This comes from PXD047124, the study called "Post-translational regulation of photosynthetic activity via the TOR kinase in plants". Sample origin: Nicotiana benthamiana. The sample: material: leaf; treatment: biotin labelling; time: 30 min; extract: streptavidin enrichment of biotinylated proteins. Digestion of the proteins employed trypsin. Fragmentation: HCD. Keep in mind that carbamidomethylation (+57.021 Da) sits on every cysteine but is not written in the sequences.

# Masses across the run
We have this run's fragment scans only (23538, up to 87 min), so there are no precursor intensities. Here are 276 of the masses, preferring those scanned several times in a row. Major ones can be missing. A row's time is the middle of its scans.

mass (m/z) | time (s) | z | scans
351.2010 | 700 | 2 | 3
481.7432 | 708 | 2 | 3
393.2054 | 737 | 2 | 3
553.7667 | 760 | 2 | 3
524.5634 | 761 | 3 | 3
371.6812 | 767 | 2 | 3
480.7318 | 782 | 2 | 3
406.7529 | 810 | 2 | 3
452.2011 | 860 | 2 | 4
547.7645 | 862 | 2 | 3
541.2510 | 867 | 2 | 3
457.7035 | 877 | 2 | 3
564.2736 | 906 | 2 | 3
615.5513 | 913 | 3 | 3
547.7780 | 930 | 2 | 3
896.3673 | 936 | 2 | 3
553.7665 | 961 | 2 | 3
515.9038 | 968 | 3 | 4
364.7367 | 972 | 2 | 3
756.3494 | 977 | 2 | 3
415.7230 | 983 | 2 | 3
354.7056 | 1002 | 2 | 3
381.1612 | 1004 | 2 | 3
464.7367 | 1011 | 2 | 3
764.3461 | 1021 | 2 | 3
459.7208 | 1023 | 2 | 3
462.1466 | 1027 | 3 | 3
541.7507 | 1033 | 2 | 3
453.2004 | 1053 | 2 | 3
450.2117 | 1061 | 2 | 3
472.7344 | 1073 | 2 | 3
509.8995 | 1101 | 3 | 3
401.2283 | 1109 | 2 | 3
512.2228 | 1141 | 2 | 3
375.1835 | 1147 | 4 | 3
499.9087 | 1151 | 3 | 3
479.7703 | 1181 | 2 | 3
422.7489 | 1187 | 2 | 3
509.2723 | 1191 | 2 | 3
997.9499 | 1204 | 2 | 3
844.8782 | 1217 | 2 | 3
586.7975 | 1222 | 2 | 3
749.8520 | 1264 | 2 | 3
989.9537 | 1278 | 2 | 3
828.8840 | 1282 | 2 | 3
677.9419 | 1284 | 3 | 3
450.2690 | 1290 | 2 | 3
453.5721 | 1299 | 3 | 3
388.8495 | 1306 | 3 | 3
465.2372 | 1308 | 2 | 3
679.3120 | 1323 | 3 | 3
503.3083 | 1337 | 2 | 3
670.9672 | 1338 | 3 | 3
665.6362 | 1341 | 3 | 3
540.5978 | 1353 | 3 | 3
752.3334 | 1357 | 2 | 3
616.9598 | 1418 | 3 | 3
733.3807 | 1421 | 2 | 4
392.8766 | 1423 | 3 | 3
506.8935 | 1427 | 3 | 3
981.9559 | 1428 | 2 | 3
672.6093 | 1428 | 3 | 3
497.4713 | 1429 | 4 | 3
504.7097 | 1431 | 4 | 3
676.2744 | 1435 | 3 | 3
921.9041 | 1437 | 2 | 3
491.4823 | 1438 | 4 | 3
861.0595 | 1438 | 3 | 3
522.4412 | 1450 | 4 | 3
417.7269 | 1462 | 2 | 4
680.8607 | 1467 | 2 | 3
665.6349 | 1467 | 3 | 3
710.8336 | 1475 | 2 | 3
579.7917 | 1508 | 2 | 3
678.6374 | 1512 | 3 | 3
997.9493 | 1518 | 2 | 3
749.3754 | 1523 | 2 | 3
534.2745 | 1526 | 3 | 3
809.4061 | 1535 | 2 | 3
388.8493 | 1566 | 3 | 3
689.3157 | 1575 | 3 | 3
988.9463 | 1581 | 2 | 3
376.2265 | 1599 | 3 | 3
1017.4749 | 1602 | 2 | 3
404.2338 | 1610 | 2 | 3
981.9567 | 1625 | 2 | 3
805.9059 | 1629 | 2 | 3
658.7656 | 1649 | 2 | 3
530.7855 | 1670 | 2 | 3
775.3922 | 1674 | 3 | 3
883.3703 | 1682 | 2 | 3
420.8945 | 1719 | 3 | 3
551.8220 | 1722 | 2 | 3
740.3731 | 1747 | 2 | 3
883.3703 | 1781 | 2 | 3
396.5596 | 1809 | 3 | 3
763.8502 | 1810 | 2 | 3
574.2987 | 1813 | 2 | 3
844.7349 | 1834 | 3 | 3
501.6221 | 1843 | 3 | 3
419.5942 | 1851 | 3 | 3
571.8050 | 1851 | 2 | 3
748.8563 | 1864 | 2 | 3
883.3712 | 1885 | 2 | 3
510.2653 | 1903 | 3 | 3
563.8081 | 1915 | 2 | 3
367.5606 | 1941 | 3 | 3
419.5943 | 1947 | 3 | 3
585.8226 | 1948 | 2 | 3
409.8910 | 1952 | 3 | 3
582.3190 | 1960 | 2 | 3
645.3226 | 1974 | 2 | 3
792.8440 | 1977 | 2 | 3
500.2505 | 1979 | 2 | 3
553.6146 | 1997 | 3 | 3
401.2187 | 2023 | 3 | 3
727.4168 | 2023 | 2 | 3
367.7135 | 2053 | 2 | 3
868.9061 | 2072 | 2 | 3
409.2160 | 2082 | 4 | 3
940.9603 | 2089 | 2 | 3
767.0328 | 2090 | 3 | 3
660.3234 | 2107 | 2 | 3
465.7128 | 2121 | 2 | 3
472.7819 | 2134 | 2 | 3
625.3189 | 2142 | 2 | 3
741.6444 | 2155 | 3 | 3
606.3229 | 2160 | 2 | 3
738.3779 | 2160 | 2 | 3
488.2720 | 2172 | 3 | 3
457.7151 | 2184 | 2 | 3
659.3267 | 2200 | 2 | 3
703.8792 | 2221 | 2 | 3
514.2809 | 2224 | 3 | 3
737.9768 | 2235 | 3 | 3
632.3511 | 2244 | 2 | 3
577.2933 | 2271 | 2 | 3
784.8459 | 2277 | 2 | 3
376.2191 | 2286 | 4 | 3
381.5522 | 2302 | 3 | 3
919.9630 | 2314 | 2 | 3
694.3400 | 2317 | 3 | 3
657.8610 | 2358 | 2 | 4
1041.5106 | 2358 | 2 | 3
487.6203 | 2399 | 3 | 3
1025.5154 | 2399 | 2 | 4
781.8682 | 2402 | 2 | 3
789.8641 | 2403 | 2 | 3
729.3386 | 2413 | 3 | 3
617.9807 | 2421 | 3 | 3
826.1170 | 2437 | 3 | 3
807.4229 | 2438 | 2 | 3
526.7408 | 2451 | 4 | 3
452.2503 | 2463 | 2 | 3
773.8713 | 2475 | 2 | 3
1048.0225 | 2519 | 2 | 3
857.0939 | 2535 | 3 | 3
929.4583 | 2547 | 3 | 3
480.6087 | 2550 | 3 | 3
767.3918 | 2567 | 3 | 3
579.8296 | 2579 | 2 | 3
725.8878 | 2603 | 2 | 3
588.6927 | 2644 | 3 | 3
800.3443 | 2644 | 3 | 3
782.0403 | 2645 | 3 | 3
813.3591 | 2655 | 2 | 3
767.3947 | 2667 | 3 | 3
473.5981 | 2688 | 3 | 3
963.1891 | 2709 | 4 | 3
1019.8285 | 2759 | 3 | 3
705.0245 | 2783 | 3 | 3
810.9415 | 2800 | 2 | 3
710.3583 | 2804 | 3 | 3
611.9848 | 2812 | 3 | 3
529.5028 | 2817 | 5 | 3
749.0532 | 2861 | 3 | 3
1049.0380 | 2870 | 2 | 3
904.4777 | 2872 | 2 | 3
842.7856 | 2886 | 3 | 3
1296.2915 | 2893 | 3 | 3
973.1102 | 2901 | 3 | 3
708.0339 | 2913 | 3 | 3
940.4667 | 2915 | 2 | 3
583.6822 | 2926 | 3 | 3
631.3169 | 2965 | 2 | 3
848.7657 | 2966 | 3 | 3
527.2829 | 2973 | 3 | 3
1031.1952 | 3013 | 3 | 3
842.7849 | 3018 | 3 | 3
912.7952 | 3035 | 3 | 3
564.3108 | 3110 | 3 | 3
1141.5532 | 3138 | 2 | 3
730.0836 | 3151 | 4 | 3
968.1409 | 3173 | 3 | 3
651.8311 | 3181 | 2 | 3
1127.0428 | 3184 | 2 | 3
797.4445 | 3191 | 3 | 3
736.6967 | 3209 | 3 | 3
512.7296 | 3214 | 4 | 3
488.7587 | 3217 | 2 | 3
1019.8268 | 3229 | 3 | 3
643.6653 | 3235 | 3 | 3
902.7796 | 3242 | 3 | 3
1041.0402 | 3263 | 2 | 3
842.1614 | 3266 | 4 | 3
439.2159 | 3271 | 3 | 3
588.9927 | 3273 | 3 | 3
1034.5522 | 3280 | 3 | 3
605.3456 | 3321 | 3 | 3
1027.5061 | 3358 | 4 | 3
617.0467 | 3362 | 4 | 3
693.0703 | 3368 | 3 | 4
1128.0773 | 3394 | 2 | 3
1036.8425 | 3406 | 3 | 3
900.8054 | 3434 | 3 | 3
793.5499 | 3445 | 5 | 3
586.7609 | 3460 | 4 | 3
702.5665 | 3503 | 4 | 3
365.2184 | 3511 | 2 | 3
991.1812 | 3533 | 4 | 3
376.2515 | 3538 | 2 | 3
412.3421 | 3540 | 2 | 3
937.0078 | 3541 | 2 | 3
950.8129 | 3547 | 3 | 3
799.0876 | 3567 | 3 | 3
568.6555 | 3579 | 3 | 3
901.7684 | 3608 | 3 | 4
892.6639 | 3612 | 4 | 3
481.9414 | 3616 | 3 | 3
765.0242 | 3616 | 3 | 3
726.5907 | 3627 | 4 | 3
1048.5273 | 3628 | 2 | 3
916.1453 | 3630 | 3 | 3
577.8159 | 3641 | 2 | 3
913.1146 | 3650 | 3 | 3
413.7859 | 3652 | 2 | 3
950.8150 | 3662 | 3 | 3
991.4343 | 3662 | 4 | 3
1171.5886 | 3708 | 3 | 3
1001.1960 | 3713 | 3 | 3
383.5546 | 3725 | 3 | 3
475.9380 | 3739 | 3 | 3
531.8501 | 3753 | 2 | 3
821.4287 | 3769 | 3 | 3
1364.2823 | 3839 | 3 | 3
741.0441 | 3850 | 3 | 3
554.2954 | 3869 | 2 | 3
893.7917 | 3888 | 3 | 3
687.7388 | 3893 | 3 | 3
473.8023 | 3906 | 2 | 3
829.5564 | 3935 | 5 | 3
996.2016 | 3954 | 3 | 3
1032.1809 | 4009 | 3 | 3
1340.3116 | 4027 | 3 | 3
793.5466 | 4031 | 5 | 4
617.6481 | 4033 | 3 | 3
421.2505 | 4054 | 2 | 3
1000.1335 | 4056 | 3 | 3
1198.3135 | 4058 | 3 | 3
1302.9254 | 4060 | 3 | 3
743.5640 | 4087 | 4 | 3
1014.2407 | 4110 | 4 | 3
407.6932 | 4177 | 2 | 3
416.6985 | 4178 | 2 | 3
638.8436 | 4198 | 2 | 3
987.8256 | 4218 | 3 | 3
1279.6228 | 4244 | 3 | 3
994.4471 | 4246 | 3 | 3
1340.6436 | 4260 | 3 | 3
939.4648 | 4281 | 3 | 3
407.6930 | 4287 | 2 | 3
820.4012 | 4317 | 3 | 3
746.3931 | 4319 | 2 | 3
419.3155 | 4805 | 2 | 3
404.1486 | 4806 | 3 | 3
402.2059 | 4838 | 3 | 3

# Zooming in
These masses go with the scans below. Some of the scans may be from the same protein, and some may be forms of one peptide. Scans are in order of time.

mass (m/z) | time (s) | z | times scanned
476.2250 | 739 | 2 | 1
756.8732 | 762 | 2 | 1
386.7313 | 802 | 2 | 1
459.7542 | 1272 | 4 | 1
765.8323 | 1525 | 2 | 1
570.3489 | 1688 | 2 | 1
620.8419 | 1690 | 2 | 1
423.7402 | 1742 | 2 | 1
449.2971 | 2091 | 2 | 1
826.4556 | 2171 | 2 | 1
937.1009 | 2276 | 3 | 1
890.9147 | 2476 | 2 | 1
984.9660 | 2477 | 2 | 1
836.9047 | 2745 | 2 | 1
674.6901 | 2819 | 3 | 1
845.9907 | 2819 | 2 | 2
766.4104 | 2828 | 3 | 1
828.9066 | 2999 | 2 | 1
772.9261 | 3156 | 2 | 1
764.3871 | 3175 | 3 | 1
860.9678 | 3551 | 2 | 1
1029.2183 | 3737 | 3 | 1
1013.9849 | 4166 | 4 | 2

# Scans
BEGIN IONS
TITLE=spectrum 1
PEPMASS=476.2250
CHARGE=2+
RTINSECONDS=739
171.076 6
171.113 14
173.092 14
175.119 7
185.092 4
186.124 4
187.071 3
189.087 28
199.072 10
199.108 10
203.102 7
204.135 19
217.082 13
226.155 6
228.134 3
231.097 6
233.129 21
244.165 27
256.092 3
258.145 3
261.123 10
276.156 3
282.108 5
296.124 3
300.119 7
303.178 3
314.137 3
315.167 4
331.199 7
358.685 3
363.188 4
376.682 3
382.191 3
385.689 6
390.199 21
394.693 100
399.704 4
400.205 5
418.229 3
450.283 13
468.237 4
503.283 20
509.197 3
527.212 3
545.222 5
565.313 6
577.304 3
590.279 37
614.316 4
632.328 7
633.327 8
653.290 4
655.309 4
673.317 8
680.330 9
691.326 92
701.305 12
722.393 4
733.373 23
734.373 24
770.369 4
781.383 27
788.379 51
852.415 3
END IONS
Proposed peptide: YPTDGSSPK - high, 99%
Source protein: Fructose-1,6-bisphosphatase, cytosolic (LOC107807379, A0A1S4BE66, Nicotiana tabacum)
Assigned peaks: 171.113 is internal PT-CO, 185.092 is internal SP, 189.087 is internal TD-CO, 199.072 is internal TD-H2O, 199.108 is internal PT, 217.082 is internal TD, 226.155 is y2-H2O, 233.129 is a2, 244.165 is y2, 261.123 is b2, 296.124 is internal PTD-H2O, 314.137 is internal PTD, 331.199 is y3, 385.689 is y8-H2O++, 394.693 is y8++, 418.229 is y4, 545.222 is internal PTDGSS, 590.279 is y6, 673.317 is y7-H2O, 691.326 is y7, 770.369 is y8-H2O, 788.379 is y8

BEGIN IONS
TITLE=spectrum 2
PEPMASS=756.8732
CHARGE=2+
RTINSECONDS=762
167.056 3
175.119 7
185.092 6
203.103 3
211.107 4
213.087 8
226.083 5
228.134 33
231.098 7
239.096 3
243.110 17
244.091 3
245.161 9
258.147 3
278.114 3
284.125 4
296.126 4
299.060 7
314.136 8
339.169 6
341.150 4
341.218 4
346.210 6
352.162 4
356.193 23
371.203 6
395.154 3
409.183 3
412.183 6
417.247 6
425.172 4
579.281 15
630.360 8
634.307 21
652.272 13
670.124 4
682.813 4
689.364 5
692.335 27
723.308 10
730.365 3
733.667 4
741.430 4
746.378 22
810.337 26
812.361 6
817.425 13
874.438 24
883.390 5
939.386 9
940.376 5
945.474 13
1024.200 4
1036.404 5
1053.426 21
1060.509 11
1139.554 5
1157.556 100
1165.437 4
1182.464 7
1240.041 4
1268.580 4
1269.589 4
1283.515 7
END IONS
Proposed peptide: INQPDAGAGGSQAAQK - high, 99%
Source protein: a variant or close relative of Ras-related protein RABE1c-like (LOC104213704, A0A1U7VI67, Nicotiana sylvestris)
Assigned peaks: 185.092 is internal PD-CO, 211.107 is b2-NH3, 213.087 is internal PD, 228.134 is b2, 243.110 is internal NQ, 244.091 is internal DAG, 258.147 is y2-NH3, 284.125 is internal PDA, 339.169 is b3-NH3, 346.210 is y3, 356.193 is b3, 412.183 is internal QPDA, 417.247 is y4, 579.281 is y13++, 634.307 is y14-H2O++, 689.364 is y7, 746.378 is y8, 817.425 is y9, 874.438 is y10, 945.474 is y11, 1060.509 is y12, 1139.554 is y13-H2O, 1157.556 is y13, 1268.580 is y14-NH3, 1269.589 is y14-NH3 isotope

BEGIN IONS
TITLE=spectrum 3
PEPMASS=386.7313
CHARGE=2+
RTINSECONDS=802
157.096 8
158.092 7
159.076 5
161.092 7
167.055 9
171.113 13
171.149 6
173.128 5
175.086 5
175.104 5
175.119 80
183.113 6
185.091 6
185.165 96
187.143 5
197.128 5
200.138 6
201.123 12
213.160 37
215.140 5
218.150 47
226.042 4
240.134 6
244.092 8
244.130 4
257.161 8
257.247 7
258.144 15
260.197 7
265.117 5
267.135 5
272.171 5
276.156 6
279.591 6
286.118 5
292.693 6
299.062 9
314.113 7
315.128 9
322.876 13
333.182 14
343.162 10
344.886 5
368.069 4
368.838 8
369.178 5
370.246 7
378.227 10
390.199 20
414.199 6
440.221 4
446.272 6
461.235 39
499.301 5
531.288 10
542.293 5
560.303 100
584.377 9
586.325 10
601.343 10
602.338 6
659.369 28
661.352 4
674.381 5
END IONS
Proposed peptide: IVVAGDAK - fairly high, 95%
Source protein: Mitochondrial Rho GTPase (LOC104212597, A0A1U7V5F8, Nicotiana sylvestris)
Assigned peaks: 171.113 is internal VA, 185.165 is a2, 200.138 is y2-H2O, 201.123 is y2-NH3, 213.160 is b2, 218.150 is y2, 244.092 is internal AGD, 315.128 is internal AGDA, 343.162 is internal VAGD, 390.199 is y4, 461.235 is y5, 542.293 is y6-H2O, 560.303 is y6, 659.369 is y7

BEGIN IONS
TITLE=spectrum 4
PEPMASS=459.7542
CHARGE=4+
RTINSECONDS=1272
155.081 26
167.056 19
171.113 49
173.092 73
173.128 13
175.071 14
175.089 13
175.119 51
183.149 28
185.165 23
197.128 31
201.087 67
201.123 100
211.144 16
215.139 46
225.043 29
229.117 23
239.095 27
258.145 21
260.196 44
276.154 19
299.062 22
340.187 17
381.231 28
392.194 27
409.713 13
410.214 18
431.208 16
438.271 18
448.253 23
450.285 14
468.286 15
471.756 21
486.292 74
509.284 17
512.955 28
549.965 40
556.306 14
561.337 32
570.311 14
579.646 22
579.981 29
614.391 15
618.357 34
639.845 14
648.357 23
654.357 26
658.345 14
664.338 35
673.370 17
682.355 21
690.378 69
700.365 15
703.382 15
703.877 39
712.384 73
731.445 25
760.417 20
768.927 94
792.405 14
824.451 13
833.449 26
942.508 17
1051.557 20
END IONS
Proposed peptide: VAEIQRPGENQKPLEK - high, 99%
Source protein: Succinate dehydrogenase [ubiquinone] flavoprotein subunit, mitochondrial (LOC104241425, A0A1U7Y5Z6, Nicotiana sylvestris)
Assigned peaks: 171.113 is b2, 258.145 is y2-H2O, 276.154 is y2, 340.187 is internal PLE, 468.286 is y4-H2O, 486.292 is y4, 512.955 is y13+++, 570.311 is y10++, 579.646 is y15+++, 579.981 is y15+++ isotope, 614.391 is y5, 639.845 is y11-NH3++, 648.357 is y11++, 703.382 is y12-H2O++, 703.877 is y12-NH3++, 712.384 is y12++, 760.417 is y13-NH3++, 768.927 is y13++, 824.451 is y14-H2O++, 833.449 is y14++

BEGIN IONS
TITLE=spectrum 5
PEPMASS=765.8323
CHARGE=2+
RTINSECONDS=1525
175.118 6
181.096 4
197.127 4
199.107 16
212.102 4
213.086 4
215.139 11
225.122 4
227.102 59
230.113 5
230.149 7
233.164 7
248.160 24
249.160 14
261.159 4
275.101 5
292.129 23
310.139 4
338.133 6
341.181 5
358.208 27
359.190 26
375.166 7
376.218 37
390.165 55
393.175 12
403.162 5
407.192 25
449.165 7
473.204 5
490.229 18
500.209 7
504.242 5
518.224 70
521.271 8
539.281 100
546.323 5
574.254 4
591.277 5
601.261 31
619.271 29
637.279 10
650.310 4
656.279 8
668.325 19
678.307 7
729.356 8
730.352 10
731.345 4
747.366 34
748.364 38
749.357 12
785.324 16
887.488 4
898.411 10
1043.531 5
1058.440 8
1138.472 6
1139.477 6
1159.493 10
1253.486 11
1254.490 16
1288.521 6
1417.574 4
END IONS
Proposed peptide: EIETCIECSAYR - fairly high, 90%
Source protein: Mitochondrial Rho GTPase (LOC104212597, A0A1U7V5F8, Nicotiana sylvestris)
Assigned peaks: 175.118 is y1, 215.139 is a2, 225.122 is b2-H2O, 656.279 is y5, 785.324 is y6, 898.411 is y7, 1058.440 is y8, 1159.493 is y9, 1288.521 is y10

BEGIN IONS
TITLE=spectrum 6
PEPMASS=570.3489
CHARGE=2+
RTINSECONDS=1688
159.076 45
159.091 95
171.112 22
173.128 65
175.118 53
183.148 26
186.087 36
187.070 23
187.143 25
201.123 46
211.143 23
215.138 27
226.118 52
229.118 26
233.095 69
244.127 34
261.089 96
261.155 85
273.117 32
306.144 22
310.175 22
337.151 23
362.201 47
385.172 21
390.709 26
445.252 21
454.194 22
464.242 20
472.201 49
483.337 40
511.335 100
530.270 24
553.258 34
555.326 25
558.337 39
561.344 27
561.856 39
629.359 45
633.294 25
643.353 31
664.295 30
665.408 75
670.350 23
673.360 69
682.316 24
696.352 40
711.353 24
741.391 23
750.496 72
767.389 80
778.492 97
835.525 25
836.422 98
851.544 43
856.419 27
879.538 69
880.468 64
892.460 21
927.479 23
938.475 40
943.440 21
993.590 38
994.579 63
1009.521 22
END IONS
Proposed peptide: RLGALPGLTNK - high, 99%
Source protein: Small ribosomal subunit protein uS4c (rps4, Q3C1H5, Nicotiana sylvestris)
Assigned peaks: 244.127 is y2-NH3, 261.155 is y2, 362.201 is y3, 483.337 is a5, 511.335 is b5, 561.344 is parent-H2O++, 629.359 is y6, 665.408 is b7, 750.496 is a8, 778.492 is b8, 851.544 is a9, 879.538 is b9, 993.590 is b10

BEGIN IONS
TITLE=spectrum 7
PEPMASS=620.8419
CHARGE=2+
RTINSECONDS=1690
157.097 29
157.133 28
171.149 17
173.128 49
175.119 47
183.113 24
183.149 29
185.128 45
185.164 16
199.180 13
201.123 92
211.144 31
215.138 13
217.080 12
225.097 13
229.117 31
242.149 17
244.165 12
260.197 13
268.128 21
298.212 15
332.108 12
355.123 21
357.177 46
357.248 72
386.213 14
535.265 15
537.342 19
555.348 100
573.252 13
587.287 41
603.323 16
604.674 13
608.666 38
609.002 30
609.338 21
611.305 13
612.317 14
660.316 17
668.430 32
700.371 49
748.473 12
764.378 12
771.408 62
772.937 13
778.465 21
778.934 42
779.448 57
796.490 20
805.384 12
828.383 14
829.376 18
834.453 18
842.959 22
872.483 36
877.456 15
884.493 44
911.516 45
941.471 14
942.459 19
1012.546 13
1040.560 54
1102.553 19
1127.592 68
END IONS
Proposed peptide: LSEDQLPTPIK - high, 99%
Source protein: Mitochondrial Rho GTPase (LOC104212597, A0A1U7V5F8, Nicotiana sylvestris)
Assigned peaks: 173.128 is a2, 183.113 is b2-H2O, 201.123 is b2, 260.197 is y2, 332.108 is internal SED, 357.177 is internal DQL, 357.248 is y3, 537.342 is y5-H2O, 555.348 is y5, 573.252 is b5, 668.430 is y6, 796.490 is y7, 911.516 is y8, 1040.560 is y9, 1127.592 is y10

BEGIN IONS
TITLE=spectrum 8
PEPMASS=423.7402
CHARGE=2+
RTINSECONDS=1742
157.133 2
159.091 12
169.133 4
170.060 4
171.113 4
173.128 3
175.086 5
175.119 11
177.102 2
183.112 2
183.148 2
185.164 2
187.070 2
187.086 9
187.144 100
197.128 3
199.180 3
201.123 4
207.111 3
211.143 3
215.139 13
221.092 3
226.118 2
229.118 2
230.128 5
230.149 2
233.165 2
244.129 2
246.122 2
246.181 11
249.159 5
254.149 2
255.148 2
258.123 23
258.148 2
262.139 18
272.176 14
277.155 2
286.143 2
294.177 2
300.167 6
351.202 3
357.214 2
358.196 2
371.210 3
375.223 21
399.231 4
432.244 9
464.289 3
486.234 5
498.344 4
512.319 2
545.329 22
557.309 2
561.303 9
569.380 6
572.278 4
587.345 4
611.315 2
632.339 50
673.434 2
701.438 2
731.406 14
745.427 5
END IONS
Proposed peptide: TIAWLDK - high, 99%
Source protein: Succinate dehydrogenase [ubiquinone] flavoprotein subunit, mitochondrial (LOC104241425, A0A1U7Y5Z6, Nicotiana sylvestris)
Assigned peaks: 159.091 is immonium W, 187.144 is a2, 197.128 is b2-H2O, 201.123 is internal LD-CO, 215.139 is b2, 229.118 is internal LD, 230.128 is internal AW-CO, 244.129 is y2-H2O, 258.123 is internal AW, 262.139 is y2, 357.214 is y3-H2O, 358.196 is y3-NH3, 371.210 is internal IAW, 375.223 is y3, 486.234 is internal AWLD, 561.303 is y4, 632.339 is y5, 745.427 is y6

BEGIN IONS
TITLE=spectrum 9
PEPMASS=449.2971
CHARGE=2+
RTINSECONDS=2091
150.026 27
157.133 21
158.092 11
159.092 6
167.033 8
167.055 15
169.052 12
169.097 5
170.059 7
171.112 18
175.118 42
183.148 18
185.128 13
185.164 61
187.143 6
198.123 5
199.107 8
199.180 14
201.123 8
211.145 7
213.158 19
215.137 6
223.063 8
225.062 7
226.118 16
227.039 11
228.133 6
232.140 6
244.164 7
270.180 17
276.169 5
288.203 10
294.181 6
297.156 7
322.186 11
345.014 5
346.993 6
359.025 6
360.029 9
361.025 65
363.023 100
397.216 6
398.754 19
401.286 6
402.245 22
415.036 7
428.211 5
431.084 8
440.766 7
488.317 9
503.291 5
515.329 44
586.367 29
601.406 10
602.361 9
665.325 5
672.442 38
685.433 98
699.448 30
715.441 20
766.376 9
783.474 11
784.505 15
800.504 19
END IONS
Proposed peptide: LVGIIGLGR - high, 99%
Source protein: Hydroxyphenylpyruvate reductase-like (LOC104233017, A0A1U7WXH9, Nicotiana sylvestris)
Assigned peaks: 158.092 is y1-NH3, 175.118 is y1, 185.164 is a2, 213.158 is b2, 228.133 is internal GLG, 232.140 is y2, 270.180 is b3, 402.245 is y4, 515.329 is y5, 685.433 is y7, 784.505 is y8

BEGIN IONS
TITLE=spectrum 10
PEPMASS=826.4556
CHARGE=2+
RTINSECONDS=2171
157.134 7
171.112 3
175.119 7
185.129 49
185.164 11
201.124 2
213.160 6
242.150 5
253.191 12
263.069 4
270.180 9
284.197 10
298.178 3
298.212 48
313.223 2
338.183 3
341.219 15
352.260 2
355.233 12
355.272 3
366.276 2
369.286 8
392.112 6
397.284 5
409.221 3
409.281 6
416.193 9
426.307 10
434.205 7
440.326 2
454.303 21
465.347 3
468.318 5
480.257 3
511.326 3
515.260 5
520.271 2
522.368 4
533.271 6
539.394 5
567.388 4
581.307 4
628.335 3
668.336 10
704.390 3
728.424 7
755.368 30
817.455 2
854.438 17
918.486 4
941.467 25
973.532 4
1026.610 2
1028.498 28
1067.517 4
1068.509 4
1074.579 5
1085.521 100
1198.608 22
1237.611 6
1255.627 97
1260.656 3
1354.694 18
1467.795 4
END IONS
Proposed peptide: IALVGLGSSVSSTAAYR - high, 99%
Source protein: Leucine aminopeptidase 2, chloroplastic (LOC104241851, A0A1U7Y8G1, Nicotiana sylvestris)
Assigned peaks: 157.134 is a2, 171.112 is internal GL, 175.119 is y1, 185.129 is b2, 185.164 is internal LV-CO, 213.160 is internal LV, 270.180 is internal LVG, 284.197 is internal ALV, 298.212 is b3, 338.183 is y2, 341.219 is internal ALVG, 369.286 is a4, 397.284 is b4, 409.221 is y3, 426.307 is a5, 454.303 is b5, 480.257 is y4, 539.394 is a6, 567.388 is b6, 581.307 is y5, 668.336 is y6, 755.368 is y7, 817.455 is parent-H2O++, 854.438 is y8, 941.467 is y9, 1028.498 is y10, 1067.517 is y11-H2O, 1068.509 is y11-NH3, 1085.521 is y11, 1198.608 is y12, 1237.611 is y13-H2O, 1255.627 is y13, 1354.694 is y14, 1467.795 is y15

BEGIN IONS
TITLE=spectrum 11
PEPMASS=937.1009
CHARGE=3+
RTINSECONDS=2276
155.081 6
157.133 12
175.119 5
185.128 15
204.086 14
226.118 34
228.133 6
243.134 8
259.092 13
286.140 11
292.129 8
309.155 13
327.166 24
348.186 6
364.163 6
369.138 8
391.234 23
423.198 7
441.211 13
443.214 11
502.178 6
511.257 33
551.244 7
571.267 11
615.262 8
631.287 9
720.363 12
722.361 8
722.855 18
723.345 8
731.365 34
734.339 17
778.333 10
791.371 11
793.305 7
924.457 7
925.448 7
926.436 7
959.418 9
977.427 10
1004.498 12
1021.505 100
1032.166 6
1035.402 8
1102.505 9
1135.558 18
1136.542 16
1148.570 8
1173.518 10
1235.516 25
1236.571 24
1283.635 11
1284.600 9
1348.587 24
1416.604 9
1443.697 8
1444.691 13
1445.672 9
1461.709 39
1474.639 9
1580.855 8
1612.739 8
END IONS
Proposed peptide: ALEEQYGGEEELPQTNPGFNNTPFK - high, 99%
Source protein: ubiquitinyl hydrolase 1 (LOC104246813, A0A1U7YGD6, Nicotiana sylvestris)
Assigned peaks: 155.081 is internal PG, 157.133 is a2, 185.128 is b2, 226.118 is internal PQ, 243.134 is internal LE, 259.092 is internal EE, 292.129 is internal QY, 309.155 is internal PQT-H2O, 327.166 is internal PQT, 391.234 is y3, 441.211 is internal PQTN, 443.214 is b4, 511.257 is y9++, 571.267 is b5, 631.287 is internal PGFNNT, 720.363 is y6, 722.361 is y13-H2O++, 722.855 is y13-NH3++, 731.365 is y13++, 734.339 is b6, 791.371 is b7, 924.457 is y8, 959.418 is b9-H2O, 977.427 is b9, 1004.498 is y9-NH3, 1021.505 is y9, 1135.558 is y10, 1235.516 is b11, 1348.587 is b12, 1443.697 is y13-H2O, 1444.691 is y13-NH3, 1461.709 is y13

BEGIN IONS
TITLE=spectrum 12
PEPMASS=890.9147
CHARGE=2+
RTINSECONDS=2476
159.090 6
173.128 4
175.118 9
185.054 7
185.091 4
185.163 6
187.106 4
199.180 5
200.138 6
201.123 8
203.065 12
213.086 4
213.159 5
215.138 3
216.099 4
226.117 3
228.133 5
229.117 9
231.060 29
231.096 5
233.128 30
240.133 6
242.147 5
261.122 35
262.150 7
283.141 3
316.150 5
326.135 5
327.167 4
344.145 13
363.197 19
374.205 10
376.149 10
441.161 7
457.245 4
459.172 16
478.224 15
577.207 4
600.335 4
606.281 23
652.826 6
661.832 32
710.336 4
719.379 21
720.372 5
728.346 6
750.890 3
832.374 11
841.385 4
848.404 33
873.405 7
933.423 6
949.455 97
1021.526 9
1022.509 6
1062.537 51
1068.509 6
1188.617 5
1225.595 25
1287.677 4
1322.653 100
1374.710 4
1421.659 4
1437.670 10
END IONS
Proposed peptide: DDLDPYLTEIQDSTR - high, 99%
Source protein: Mitochondrial Rho GTPase (LOC104212597, A0A1U7V5F8, Nicotiana sylvestris)
Assigned peaks: 175.118 is y1, 185.091 is internal DP-CO, 201.123 is internal DL-CO, 203.065 is a2, 213.086 is internal DP, 215.138 is internal LT, 229.117 is internal DL, 231.060 is b2, 231.096 is internal TE, 233.128 is internal PY-CO, 242.147 is internal IQ, 261.122 is internal PY, 316.150 is a3, 326.135 is b3-H2O, 344.145 is b3, 363.197 is y3, 374.205 is internal PYL, 376.149 is internal DPY, 441.161 is b4-H2O, 459.172 is b4, 478.224 is y4, 606.281 is y5, 652.826 is y11-H2O++, 661.832 is y11++, 710.336 is y12-H2O++, 832.374 is b7, 848.404 is y7, 933.423 is b8, 949.455 is y8, 1062.537 is y9, 1225.595 is y10, 1322.653 is y11, 1437.670 is y12

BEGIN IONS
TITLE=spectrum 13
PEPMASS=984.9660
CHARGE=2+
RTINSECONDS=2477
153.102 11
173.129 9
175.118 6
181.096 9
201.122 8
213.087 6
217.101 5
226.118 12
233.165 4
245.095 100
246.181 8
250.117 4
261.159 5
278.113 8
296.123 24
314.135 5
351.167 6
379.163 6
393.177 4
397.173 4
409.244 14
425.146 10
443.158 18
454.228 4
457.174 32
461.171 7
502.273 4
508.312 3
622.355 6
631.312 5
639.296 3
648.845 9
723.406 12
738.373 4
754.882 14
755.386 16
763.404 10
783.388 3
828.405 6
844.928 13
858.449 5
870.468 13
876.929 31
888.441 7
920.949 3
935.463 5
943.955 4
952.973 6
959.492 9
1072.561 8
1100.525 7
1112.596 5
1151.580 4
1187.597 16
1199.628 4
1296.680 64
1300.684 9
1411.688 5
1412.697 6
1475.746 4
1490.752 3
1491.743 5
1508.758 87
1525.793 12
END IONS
Proposed peptide: ESPM[Oxidation]PDPSELFTNVYVK - high, 99%
Source protein: Pyruvate dehydrogenase E1 component subunit alpha (LOC104232648, A0A1U7XB99, Nicotiana sylvestris)
Assigned peaks: 213.087 is internal PD, 217.101 is internal PM[Oxidation]-CO, 233.165 is internal LF-CO, 245.095 is internal PM[Oxidation], 246.181 is y2, 261.159 is internal LF, 296.123 is b3-H2O, 314.135 is b3, 397.173 is b4-CH4SO, 409.244 is y3, 443.158 is b4-H2O, 457.174 is internal PM[Oxidation]PD, 461.171 is b4, 508.312 is y4, 622.355 is y5, 639.296 is internal PDPSEL, 648.845 is y11++, 723.406 is y6, 754.882 is y13++, 755.386 is y13++ isotope, 828.405 is y14++, 844.928 is y15-CH4SO++, 870.468 is y7, 876.929 is y15++, 952.973 is parent-CH4SO++, 1112.596 is y9, 1199.628 is y10, 1296.680 is y11, 1490.752 is y13-H2O, 1491.743 is y13-NH3, 1508.758 is y13

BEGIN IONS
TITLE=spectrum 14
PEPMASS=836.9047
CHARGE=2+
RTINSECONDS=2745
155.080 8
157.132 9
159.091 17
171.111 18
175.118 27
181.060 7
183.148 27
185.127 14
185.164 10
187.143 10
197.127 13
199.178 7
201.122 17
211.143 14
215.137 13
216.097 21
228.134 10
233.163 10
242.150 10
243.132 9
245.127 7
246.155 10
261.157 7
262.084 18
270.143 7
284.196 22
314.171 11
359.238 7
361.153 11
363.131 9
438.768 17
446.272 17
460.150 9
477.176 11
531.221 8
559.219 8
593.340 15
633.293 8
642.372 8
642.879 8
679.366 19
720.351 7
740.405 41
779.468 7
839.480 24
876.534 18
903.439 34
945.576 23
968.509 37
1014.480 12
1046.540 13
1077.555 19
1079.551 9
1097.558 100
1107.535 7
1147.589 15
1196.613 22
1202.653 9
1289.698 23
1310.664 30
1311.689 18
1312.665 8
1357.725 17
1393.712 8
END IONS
Proposed peptide: TNM[Oxidation]NVEEVFFSIAR - high, 99%
Source protein: Ras-related protein RABE1c-like (LOC104213704, A0A1U7VI67, Nicotiana sylvestris)
Assigned peaks: 175.118 is y1, 216.097 is b2, 246.155 is y2, 359.238 is y3, 361.153 is internal M[Oxidation]NV, 363.131 is b3, 446.272 is y4, 460.150 is b4-NH3, 477.176 is b4, 559.219 is b5-NH3, 593.340 is y5, 720.351 is y12-H2O++, 740.405 is y6, 839.480 is y7, 968.509 is y8, 1079.551 is y9-H2O, 1097.558 is y9, 1196.613 is y10, 1310.664 is y11, 1393.712 is y12-CH4SO

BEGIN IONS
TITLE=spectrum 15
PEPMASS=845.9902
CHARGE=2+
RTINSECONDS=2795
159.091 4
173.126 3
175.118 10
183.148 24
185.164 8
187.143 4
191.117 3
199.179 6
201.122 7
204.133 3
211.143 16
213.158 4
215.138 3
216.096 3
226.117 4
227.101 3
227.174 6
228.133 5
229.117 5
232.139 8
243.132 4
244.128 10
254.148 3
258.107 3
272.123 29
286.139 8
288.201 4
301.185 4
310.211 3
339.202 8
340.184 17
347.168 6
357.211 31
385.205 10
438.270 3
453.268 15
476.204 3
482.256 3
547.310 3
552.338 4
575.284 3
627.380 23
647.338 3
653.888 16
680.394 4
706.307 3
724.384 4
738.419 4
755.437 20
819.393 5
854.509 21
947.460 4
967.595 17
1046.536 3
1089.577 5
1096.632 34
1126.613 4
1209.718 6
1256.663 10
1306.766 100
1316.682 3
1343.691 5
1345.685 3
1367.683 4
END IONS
Proposed peptide: IN[Deamidated]GVPIELVQPEILR - fairly high, 95%
Source protein: 40S ribosomal protein S16-like (LOC104249571, A0A1U7YJR1, Nicotiana sylvestris)
Assigned peaks: 175.118 is y1, 183.148 is internal PI-CO, 185.164 is internal LV-CO, 199.179 is internal IL-CO, 201.122 is a2, 211.143 is internal PI, 213.158 is internal LV, 215.138 is internal IE-CO, 226.117 is internal QP, 227.101 is internal PE, 227.174 is internal IL, 228.133 is internal VQ, 229.117 is b2, 243.132 is internal IE, 254.148 is internal GVP, 272.123 is internal N[Deamidated]GV, 286.139 is b3, 288.201 is y2, 310.211 is internal VPI, 340.184 is internal PIE, 357.211 is a4, 385.205 is b4, 438.270 is internal LVQP, 453.268 is internal PIEL, 482.256 is b5, 552.338 is internal PIELV, 627.380 is y5, 653.888 is y11++, 680.394 is internal PIELVQ, 724.384 is b7, 738.419 is y6-NH3, 755.437 is y6, 854.509 is y7, 967.595 is y8, 1096.632 is y9, 1209.718 is y10, 1306.766 is y11

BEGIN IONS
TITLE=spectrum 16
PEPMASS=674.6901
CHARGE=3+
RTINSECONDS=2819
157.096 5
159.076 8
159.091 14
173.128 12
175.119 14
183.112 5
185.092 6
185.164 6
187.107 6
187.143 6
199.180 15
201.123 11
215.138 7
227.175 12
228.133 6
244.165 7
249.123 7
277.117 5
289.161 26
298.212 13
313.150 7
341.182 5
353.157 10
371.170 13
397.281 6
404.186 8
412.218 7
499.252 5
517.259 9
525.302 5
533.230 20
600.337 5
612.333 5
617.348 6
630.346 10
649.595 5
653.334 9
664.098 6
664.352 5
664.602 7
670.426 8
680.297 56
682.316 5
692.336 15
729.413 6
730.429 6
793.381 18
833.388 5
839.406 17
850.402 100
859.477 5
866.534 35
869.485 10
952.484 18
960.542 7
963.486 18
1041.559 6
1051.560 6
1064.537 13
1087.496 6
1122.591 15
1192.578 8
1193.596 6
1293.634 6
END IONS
Proposed peptide: LSSASAIVTGATLGIFEDNR - high, 99%
Source protein: Leucine aminopeptidase 2, chloroplastic (LOC104241851, A0A1U7Y8G1, Nicotiana sylvestris)
Assigned peaks: 159.076 is internal SA, 173.128 is a2, 175.119 is y1, 183.112 is b2-H2O, 187.143 is internal TL-CO, 201.123 is b2, 215.138 is internal TL, 249.123 is internal FE-CO, 277.117 is internal FE, 289.161 is y2, 341.182 is b4-H2O, 404.186 is y3, 499.252 is b6-H2O, 517.259 is b6, 533.230 is y4, 612.333 is b7-H2O, 630.346 is b7, 680.297 is y5, 729.413 is b8, 793.381 is y6, 850.402 is y7, 963.486 is y8, 1041.559 is b12-H2O, 1064.537 is y9, 1293.634 is y12

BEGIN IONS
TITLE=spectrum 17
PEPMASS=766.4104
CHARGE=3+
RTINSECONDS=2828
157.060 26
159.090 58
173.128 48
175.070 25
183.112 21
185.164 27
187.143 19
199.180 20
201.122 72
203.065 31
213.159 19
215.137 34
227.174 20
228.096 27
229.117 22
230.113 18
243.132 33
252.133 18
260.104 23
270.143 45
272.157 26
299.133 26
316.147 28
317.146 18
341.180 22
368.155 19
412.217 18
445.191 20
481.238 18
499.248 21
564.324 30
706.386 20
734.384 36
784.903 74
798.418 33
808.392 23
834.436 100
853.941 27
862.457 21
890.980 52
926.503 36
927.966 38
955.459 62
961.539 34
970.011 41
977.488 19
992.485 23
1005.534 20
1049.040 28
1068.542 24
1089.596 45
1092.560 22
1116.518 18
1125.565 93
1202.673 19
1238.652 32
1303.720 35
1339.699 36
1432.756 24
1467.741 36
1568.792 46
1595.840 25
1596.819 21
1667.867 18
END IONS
Compared with scan 16, this peptide measures about 275.16 Da heavier. The peaks in common include that scan's b2. Shifted by that mass: that scan's y2 to 564.324 (y4 here), y4 to 808.392 (y6 here), y5 to 955.459 (y7 here), y6 to 1068.542 (y8 here), y7 to 1125.565 (y9 here).
Proposed peptide: LSSASAIVTGATLGIFEDNRFK - high, 99%
Source protein: Leucine aminopeptidase 2, chloroplastic (LOC104241851, A0A1U7Y8G1, Nicotiana sylvestris)
Assigned peaks: 157.060 is internal SS-H2O, 173.128 is a2, 175.070 is internal SS, 183.112 is b2-H2O, 185.164 is internal IV-CO, 187.143 is internal TL-CO, 201.122 is b2, 213.159 is internal IV, 215.137 is internal TL, 230.113 is internal ASA, 270.143 is b3-H2O, 272.157 is internal SAI, 317.146 is internal SASA, 341.180 is b4-H2O, 499.248 is b6-H2O, 564.324 is y4, 734.384 is y13++, 784.903 is y14++, 808.392 is y6, 834.436 is y15++, 890.980 is y16++, 926.503 is y17++, 955.459 is y7, 970.011 is y18++, 1005.534 is y19++, 1049.040 is y20++, 1068.542 is y8, 1092.560 is y21++, 1125.565 is y9, 1238.652 is y10, 1339.699 is y11, 1467.741 is y13, 1568.792 is y14, 1667.867 is y15

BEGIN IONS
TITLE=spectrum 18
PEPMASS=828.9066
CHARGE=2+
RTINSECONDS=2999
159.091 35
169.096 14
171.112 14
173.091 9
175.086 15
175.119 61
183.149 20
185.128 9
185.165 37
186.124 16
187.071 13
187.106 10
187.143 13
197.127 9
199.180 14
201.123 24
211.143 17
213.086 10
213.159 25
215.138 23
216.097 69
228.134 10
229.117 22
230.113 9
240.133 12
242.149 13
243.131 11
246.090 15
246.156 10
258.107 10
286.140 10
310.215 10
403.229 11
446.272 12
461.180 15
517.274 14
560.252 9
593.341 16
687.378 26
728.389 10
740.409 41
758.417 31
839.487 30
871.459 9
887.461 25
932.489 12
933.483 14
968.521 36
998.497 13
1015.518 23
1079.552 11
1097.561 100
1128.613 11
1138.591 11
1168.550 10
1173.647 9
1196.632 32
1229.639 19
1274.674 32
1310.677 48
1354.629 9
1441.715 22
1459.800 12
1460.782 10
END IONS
Compared with scan 14, this peptide measures about 16.00 Da lighter. The peaks in common include scan 14's y2, y4, y5, y6, y8, y9, y10 and y11. Shifted by that mass: scan 14's b4 to 461.180.
Proposed peptide: TNMNVEEVFFSIAR - high, 99%
Source protein: Ras-related protein RABE1c-like (LOC104213704, A0A1U7VI67, Nicotiana sylvestris)
Assigned peaks: 175.119 is y1, 185.128 is internal IA, 201.123 is internal SI, 216.097 is b2, 229.117 is internal VE, 246.090 is internal NM, 246.156 is y2, 446.272 is y4, 461.180 is b4, 560.252 is b5, 593.341 is y5, 740.409 is y6, 968.521 is y8, 1079.552 is y9-H2O, 1097.561 is y9, 1196.632 is y10, 1310.677 is y11, 1441.715 is y12

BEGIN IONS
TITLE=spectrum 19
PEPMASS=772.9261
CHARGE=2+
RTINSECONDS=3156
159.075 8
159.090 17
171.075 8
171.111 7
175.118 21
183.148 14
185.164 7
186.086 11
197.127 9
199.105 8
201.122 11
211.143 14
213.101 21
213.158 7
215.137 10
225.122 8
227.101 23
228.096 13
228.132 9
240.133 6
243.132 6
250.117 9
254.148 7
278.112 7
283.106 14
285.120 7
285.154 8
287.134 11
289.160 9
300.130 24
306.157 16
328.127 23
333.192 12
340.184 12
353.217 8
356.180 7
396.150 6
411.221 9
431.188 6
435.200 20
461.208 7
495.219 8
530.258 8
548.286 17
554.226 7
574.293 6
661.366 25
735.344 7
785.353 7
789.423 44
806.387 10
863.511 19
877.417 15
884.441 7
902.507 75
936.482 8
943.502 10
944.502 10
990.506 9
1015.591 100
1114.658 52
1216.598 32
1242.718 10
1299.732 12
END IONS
Proposed peptide: GSTGQVLLQLLEMR - high, 99%
Source protein: Small ribosomal subunit protein uS4c (rps4, Q3C1H5, Nicotiana sylvestris)
Assigned peaks: 159.075 is internal TG, 175.118 is y1, 185.164 is internal VL-CO, 186.086 is internal GQ, 213.158 is internal VL, 215.137 is internal LE-CO, 225.122 is internal LE-H2O, 228.096 is b3-H2O, 228.132 is internal QV, 243.132 is internal LE, 285.120 is b4-H2O, 285.154 is internal GQV, 287.134 is internal TGQ, 306.157 is y2, 431.188 is b5, 435.200 is y3, 530.258 is b6, 548.286 is y4, 661.366 is y5, 789.423 is y6, 902.507 is y7, 1015.591 is y8, 1114.658 is y9, 1242.718 is y10, 1299.732 is y11

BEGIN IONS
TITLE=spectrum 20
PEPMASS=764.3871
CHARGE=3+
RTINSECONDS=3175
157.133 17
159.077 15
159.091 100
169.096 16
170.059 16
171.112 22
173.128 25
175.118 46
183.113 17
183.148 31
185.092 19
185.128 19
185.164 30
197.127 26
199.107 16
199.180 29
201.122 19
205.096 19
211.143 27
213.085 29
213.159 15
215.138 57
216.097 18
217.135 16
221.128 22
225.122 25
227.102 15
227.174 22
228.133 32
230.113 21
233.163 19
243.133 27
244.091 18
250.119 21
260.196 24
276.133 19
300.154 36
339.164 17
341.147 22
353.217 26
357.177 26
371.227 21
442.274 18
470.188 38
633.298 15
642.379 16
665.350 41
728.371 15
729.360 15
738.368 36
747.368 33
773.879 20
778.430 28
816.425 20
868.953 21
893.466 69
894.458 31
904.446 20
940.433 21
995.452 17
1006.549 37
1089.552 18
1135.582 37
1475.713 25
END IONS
Proposed peptide: LNELAGFAPDQEIDLFEEIK - high, 99%
Source protein: ubiquitinyl hydrolase 1 (LOC104246813, A0A1U7YGD6, Nicotiana sylvestris)
Assigned peaks: 228.133 is b2, 260.196 is y2, 276.133 is internal AGF, 339.164 is b3-H2O, 341.147 is internal PDQ, 357.177 is b3, 371.227 is y3-H2O, 470.188 is internal PDQE, 665.350 is y5, 728.371 is b7-NH3, 729.360 is y12-H2O++, 738.368 is y12++, 773.879 is y13++, 778.430 is y6, 816.425 is b8, 893.466 is y7, 1006.549 is y8, 1089.552 is y19++, 1135.582 is y9, 1475.713 is y12

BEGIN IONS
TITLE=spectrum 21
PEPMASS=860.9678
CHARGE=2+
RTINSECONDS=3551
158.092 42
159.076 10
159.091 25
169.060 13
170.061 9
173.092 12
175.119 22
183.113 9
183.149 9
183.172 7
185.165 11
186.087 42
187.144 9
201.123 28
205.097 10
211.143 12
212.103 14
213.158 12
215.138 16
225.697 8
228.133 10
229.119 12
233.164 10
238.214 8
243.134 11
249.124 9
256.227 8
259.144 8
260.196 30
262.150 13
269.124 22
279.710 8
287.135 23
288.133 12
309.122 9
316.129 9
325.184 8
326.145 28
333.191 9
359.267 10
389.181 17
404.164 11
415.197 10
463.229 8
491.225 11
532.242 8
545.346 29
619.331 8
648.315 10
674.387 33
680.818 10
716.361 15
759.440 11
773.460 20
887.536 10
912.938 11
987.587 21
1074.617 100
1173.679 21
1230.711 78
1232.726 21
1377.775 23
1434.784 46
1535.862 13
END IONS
Proposed peptide: NATGFGVSTLVEWVLK - high, 99%
Source protein: Leucine aminopeptidase 2, chloroplastic (LOC104241851, A0A1U7Y8G1, Nicotiana sylvestris)
Assigned peaks: 158.092 is a2, 159.076 is internal TG, 159.091 is immonium W, 169.060 is b2-NH3, 173.092 is internal AT, 185.165 is internal LV-CO, 186.087 is b2, 187.144 is internal TL-CO, 201.123 is internal VE-CO, 205.097 is internal GF, 213.158 is internal LV, 215.138 is internal TL, 229.119 is internal VE, 259.144 is a3, 260.196 is y2, 269.124 is b3-H2O, 287.135 is b3, 288.133 is internal EW-CO, 316.129 is internal EW, 326.145 is b4-H2O, 359.267 is y3, 415.197 is internal VEW, 463.229 is a5, 491.225 is b5, 545.346 is y4, 674.387 is y5, 773.460 is y6, 987.587 is y8, 1074.617 is y9, 1173.679 is y10, 1230.711 is y11, 1377.775 is y12, 1434.784 is y13, 1535.862 is y14

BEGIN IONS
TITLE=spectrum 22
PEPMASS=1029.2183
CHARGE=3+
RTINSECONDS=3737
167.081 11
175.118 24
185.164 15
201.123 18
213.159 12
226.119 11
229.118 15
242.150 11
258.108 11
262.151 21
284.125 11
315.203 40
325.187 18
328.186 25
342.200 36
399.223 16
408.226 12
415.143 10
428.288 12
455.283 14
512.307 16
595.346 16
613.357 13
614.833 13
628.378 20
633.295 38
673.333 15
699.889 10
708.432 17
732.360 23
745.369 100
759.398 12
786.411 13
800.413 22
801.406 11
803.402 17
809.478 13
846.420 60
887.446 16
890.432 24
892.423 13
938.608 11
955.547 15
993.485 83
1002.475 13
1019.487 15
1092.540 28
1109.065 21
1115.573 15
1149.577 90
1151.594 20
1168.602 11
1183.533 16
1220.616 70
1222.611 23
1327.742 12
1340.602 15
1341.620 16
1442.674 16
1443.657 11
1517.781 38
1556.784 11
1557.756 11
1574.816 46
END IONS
Proposed peptide: IVDLATLTGACIVALGPSIAGVFTPSDDLAK - high, 98%
Source protein: Leucine aminopeptidase 2, chloroplastic (LOC104241851, A0A1U7Y8G1, Nicotiana sylvestris)
Assigned peaks: 185.164 is a2, 201.123 is y2-NH3, 213.159 is b2, 229.118 is internal DL, 242.150 is internal ALG, 328.186 is b3, 399.223 is internal VDLA, 415.143 is internal PSDD, 512.307 is b5, 595.346 is b6-H2O, 613.357 is b6, 708.432 is b7-H2O, 745.369 is y7, 759.398 is y15++, 809.478 is b8-H2O, 846.420 is y8, 955.547 is b10, 993.485 is y9, 1115.573 is b11, 1149.577 is y11, 1220.616 is y12, 1327.742 is b13, 1517.781 is y15, 1556.784 is y16-H2O, 1574.816 is y16

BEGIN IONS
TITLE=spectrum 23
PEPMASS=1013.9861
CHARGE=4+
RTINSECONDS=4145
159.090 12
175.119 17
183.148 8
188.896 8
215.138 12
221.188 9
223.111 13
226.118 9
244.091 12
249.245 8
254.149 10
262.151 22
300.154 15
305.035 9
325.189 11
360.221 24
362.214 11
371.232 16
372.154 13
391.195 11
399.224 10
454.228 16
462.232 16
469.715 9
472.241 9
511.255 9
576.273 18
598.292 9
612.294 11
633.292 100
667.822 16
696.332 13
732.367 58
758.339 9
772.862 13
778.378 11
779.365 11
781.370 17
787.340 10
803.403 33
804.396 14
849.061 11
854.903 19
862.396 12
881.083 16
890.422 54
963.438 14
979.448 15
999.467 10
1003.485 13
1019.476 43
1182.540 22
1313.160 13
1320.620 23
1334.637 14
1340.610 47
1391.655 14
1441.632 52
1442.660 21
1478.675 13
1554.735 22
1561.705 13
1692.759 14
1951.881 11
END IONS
Proposed peptide: none found

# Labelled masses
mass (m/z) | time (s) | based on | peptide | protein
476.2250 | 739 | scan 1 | YPTDGSSPK | Fructose-1,6-bisphosphatase, cytosolic (A0A1S4BE66)
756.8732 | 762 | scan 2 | INQPDAGAGGSQAAQK | a variant or close relative of Ras-related protein RABE1c-like (A0A1U7VI67)
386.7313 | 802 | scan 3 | IVVAGDAK | Mitochondrial Rho GTPase (A0A1U7V5F8)
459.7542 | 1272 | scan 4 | VAEIQRPGENQKPLEK | Succinate dehydrogenase [ubiquinone] flavoprotein subunit, mitochondrial (A0A1U7Y5Z6)
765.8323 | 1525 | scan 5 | EIETCIECSAYR | Mitochondrial Rho GTPase (A0A1U7V5F8)
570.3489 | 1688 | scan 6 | RLGALPGLTNK | rps4
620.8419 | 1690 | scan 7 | LSEDQLPTPIK | Mitochondrial Rho GTPase (A0A1U7V5F8)
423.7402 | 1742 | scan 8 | TIAWLDK | Succinate dehydrogenase [ubiquinone] flavoprotein subunit, mitochondrial (A0A1U7Y5Z6)
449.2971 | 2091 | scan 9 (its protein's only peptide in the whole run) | LVGIIGLGR | Hydroxyphenylpyruvate reductase-like (A0A1U7WXH9) (rests on one peptide)
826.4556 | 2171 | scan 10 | IALVGLGSSVSSTAAYR | Leucine aminopeptidase 2, chloroplastic (A0A1U7Y8G1)
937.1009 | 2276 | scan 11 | ALEEQYGGEEELPQTNPGFNNTPFK | ubiquitinyl hydrolase 1 (A0A1U7YGD6)
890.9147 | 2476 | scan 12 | DDLDPYLTEIQDSTR | Mitochondrial Rho GTPase (A0A1U7V5F8)
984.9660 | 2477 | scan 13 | ESPM[Oxidation]PDPSELFTNVYVK | Pyruvate dehydrogenase E1 component subunit alpha (A0A1U7XB99)
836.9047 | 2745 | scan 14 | TNM[Oxidation]NVEEVFFSIAR | Ras-related protein RABE1c-like (A0A1U7VI67)
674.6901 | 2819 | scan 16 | LSSASAIVTGATLGIFEDNR | Leucine aminopeptidase 2, chloroplastic (A0A1U7Y8G1)
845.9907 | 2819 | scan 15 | IN[Deamidated]GVPIELVQPEILR | 40S ribosomal protein S16-like (A0A1U7YJR1)
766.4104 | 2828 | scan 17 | LSSASAIVTGATLGIFEDNRFK | Leucine aminopeptidase 2, chloroplastic (A0A1U7Y8G1)
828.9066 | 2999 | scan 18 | TNMNVEEVFFSIAR | Ras-related protein RABE1c-like (A0A1U7VI67)
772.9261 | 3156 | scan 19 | GSTGQVLLQLLEMR | rps4
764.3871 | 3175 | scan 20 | LNELAGFAPDQEIDLFEEIK | ubiquitinyl hydrolase 1 (A0A1U7YGD6)
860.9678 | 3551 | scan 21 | NATGFGVSTLVEWVLK | Leucine aminopeptidase 2, chloroplastic (A0A1U7Y8G1)
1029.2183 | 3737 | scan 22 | IVDLATLTGACIVALGPSIAGVFTPSDDLAK | Leucine aminopeptidase 2, chloroplastic (A0A1U7Y8G1)
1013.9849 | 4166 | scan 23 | unknown | -

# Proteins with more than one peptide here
- Scans 2, 14 and 18: 2 peptides of Ras-related protein RABE1c-like (LOC104213704, A0A1U7VI67, Nicotiana sylvestris) or of its close relatives.
- Scans 3, 5, 7 and 12: 4 peptides of Mitochondrial Rho GTPase (LOC104212597, A0A1U7V5F8, Nicotiana sylvestris). These scans cover residues 18-25, 152-163, 294-304 and 545-559 of its 645 residues.
- Scans 4 and 8: 2 peptides of Succinate dehydrogenase [ubiquinone] flavoprotein subunit, mitochondrial (LOC104241425, A0A1U7Y5Z6, Nicotiana sylvestris). These scans cover residues 457-472 and 478-484 of its 630 residues.
- Scans 6 and 19: 2 peptides of Small ribosomal subunit protein uS4c (rps4, Q3C1H5, Nicotiana sylvestris). These scans cover residues 14-24 and 77-90 of its 201 residues.
- Scans 10, 16, 17, 21 and 22: 5 peptides of Leucine aminopeptidase 2, chloroplastic (LOC104241851, A0A1U7Y8G1, Nicotiana sylvestris). These scans cover residues 151-167, 201-222, 451-481 and 557-572 of its 576 residues.
- Scans 11 and 20: 2 peptides of ubiquitinyl hydrolase 1 (LOC104246813, A0A1U7YGD6, Nicotiana sylvestris). These scans cover residues 489-513 and 732-751 of its 1122 residues.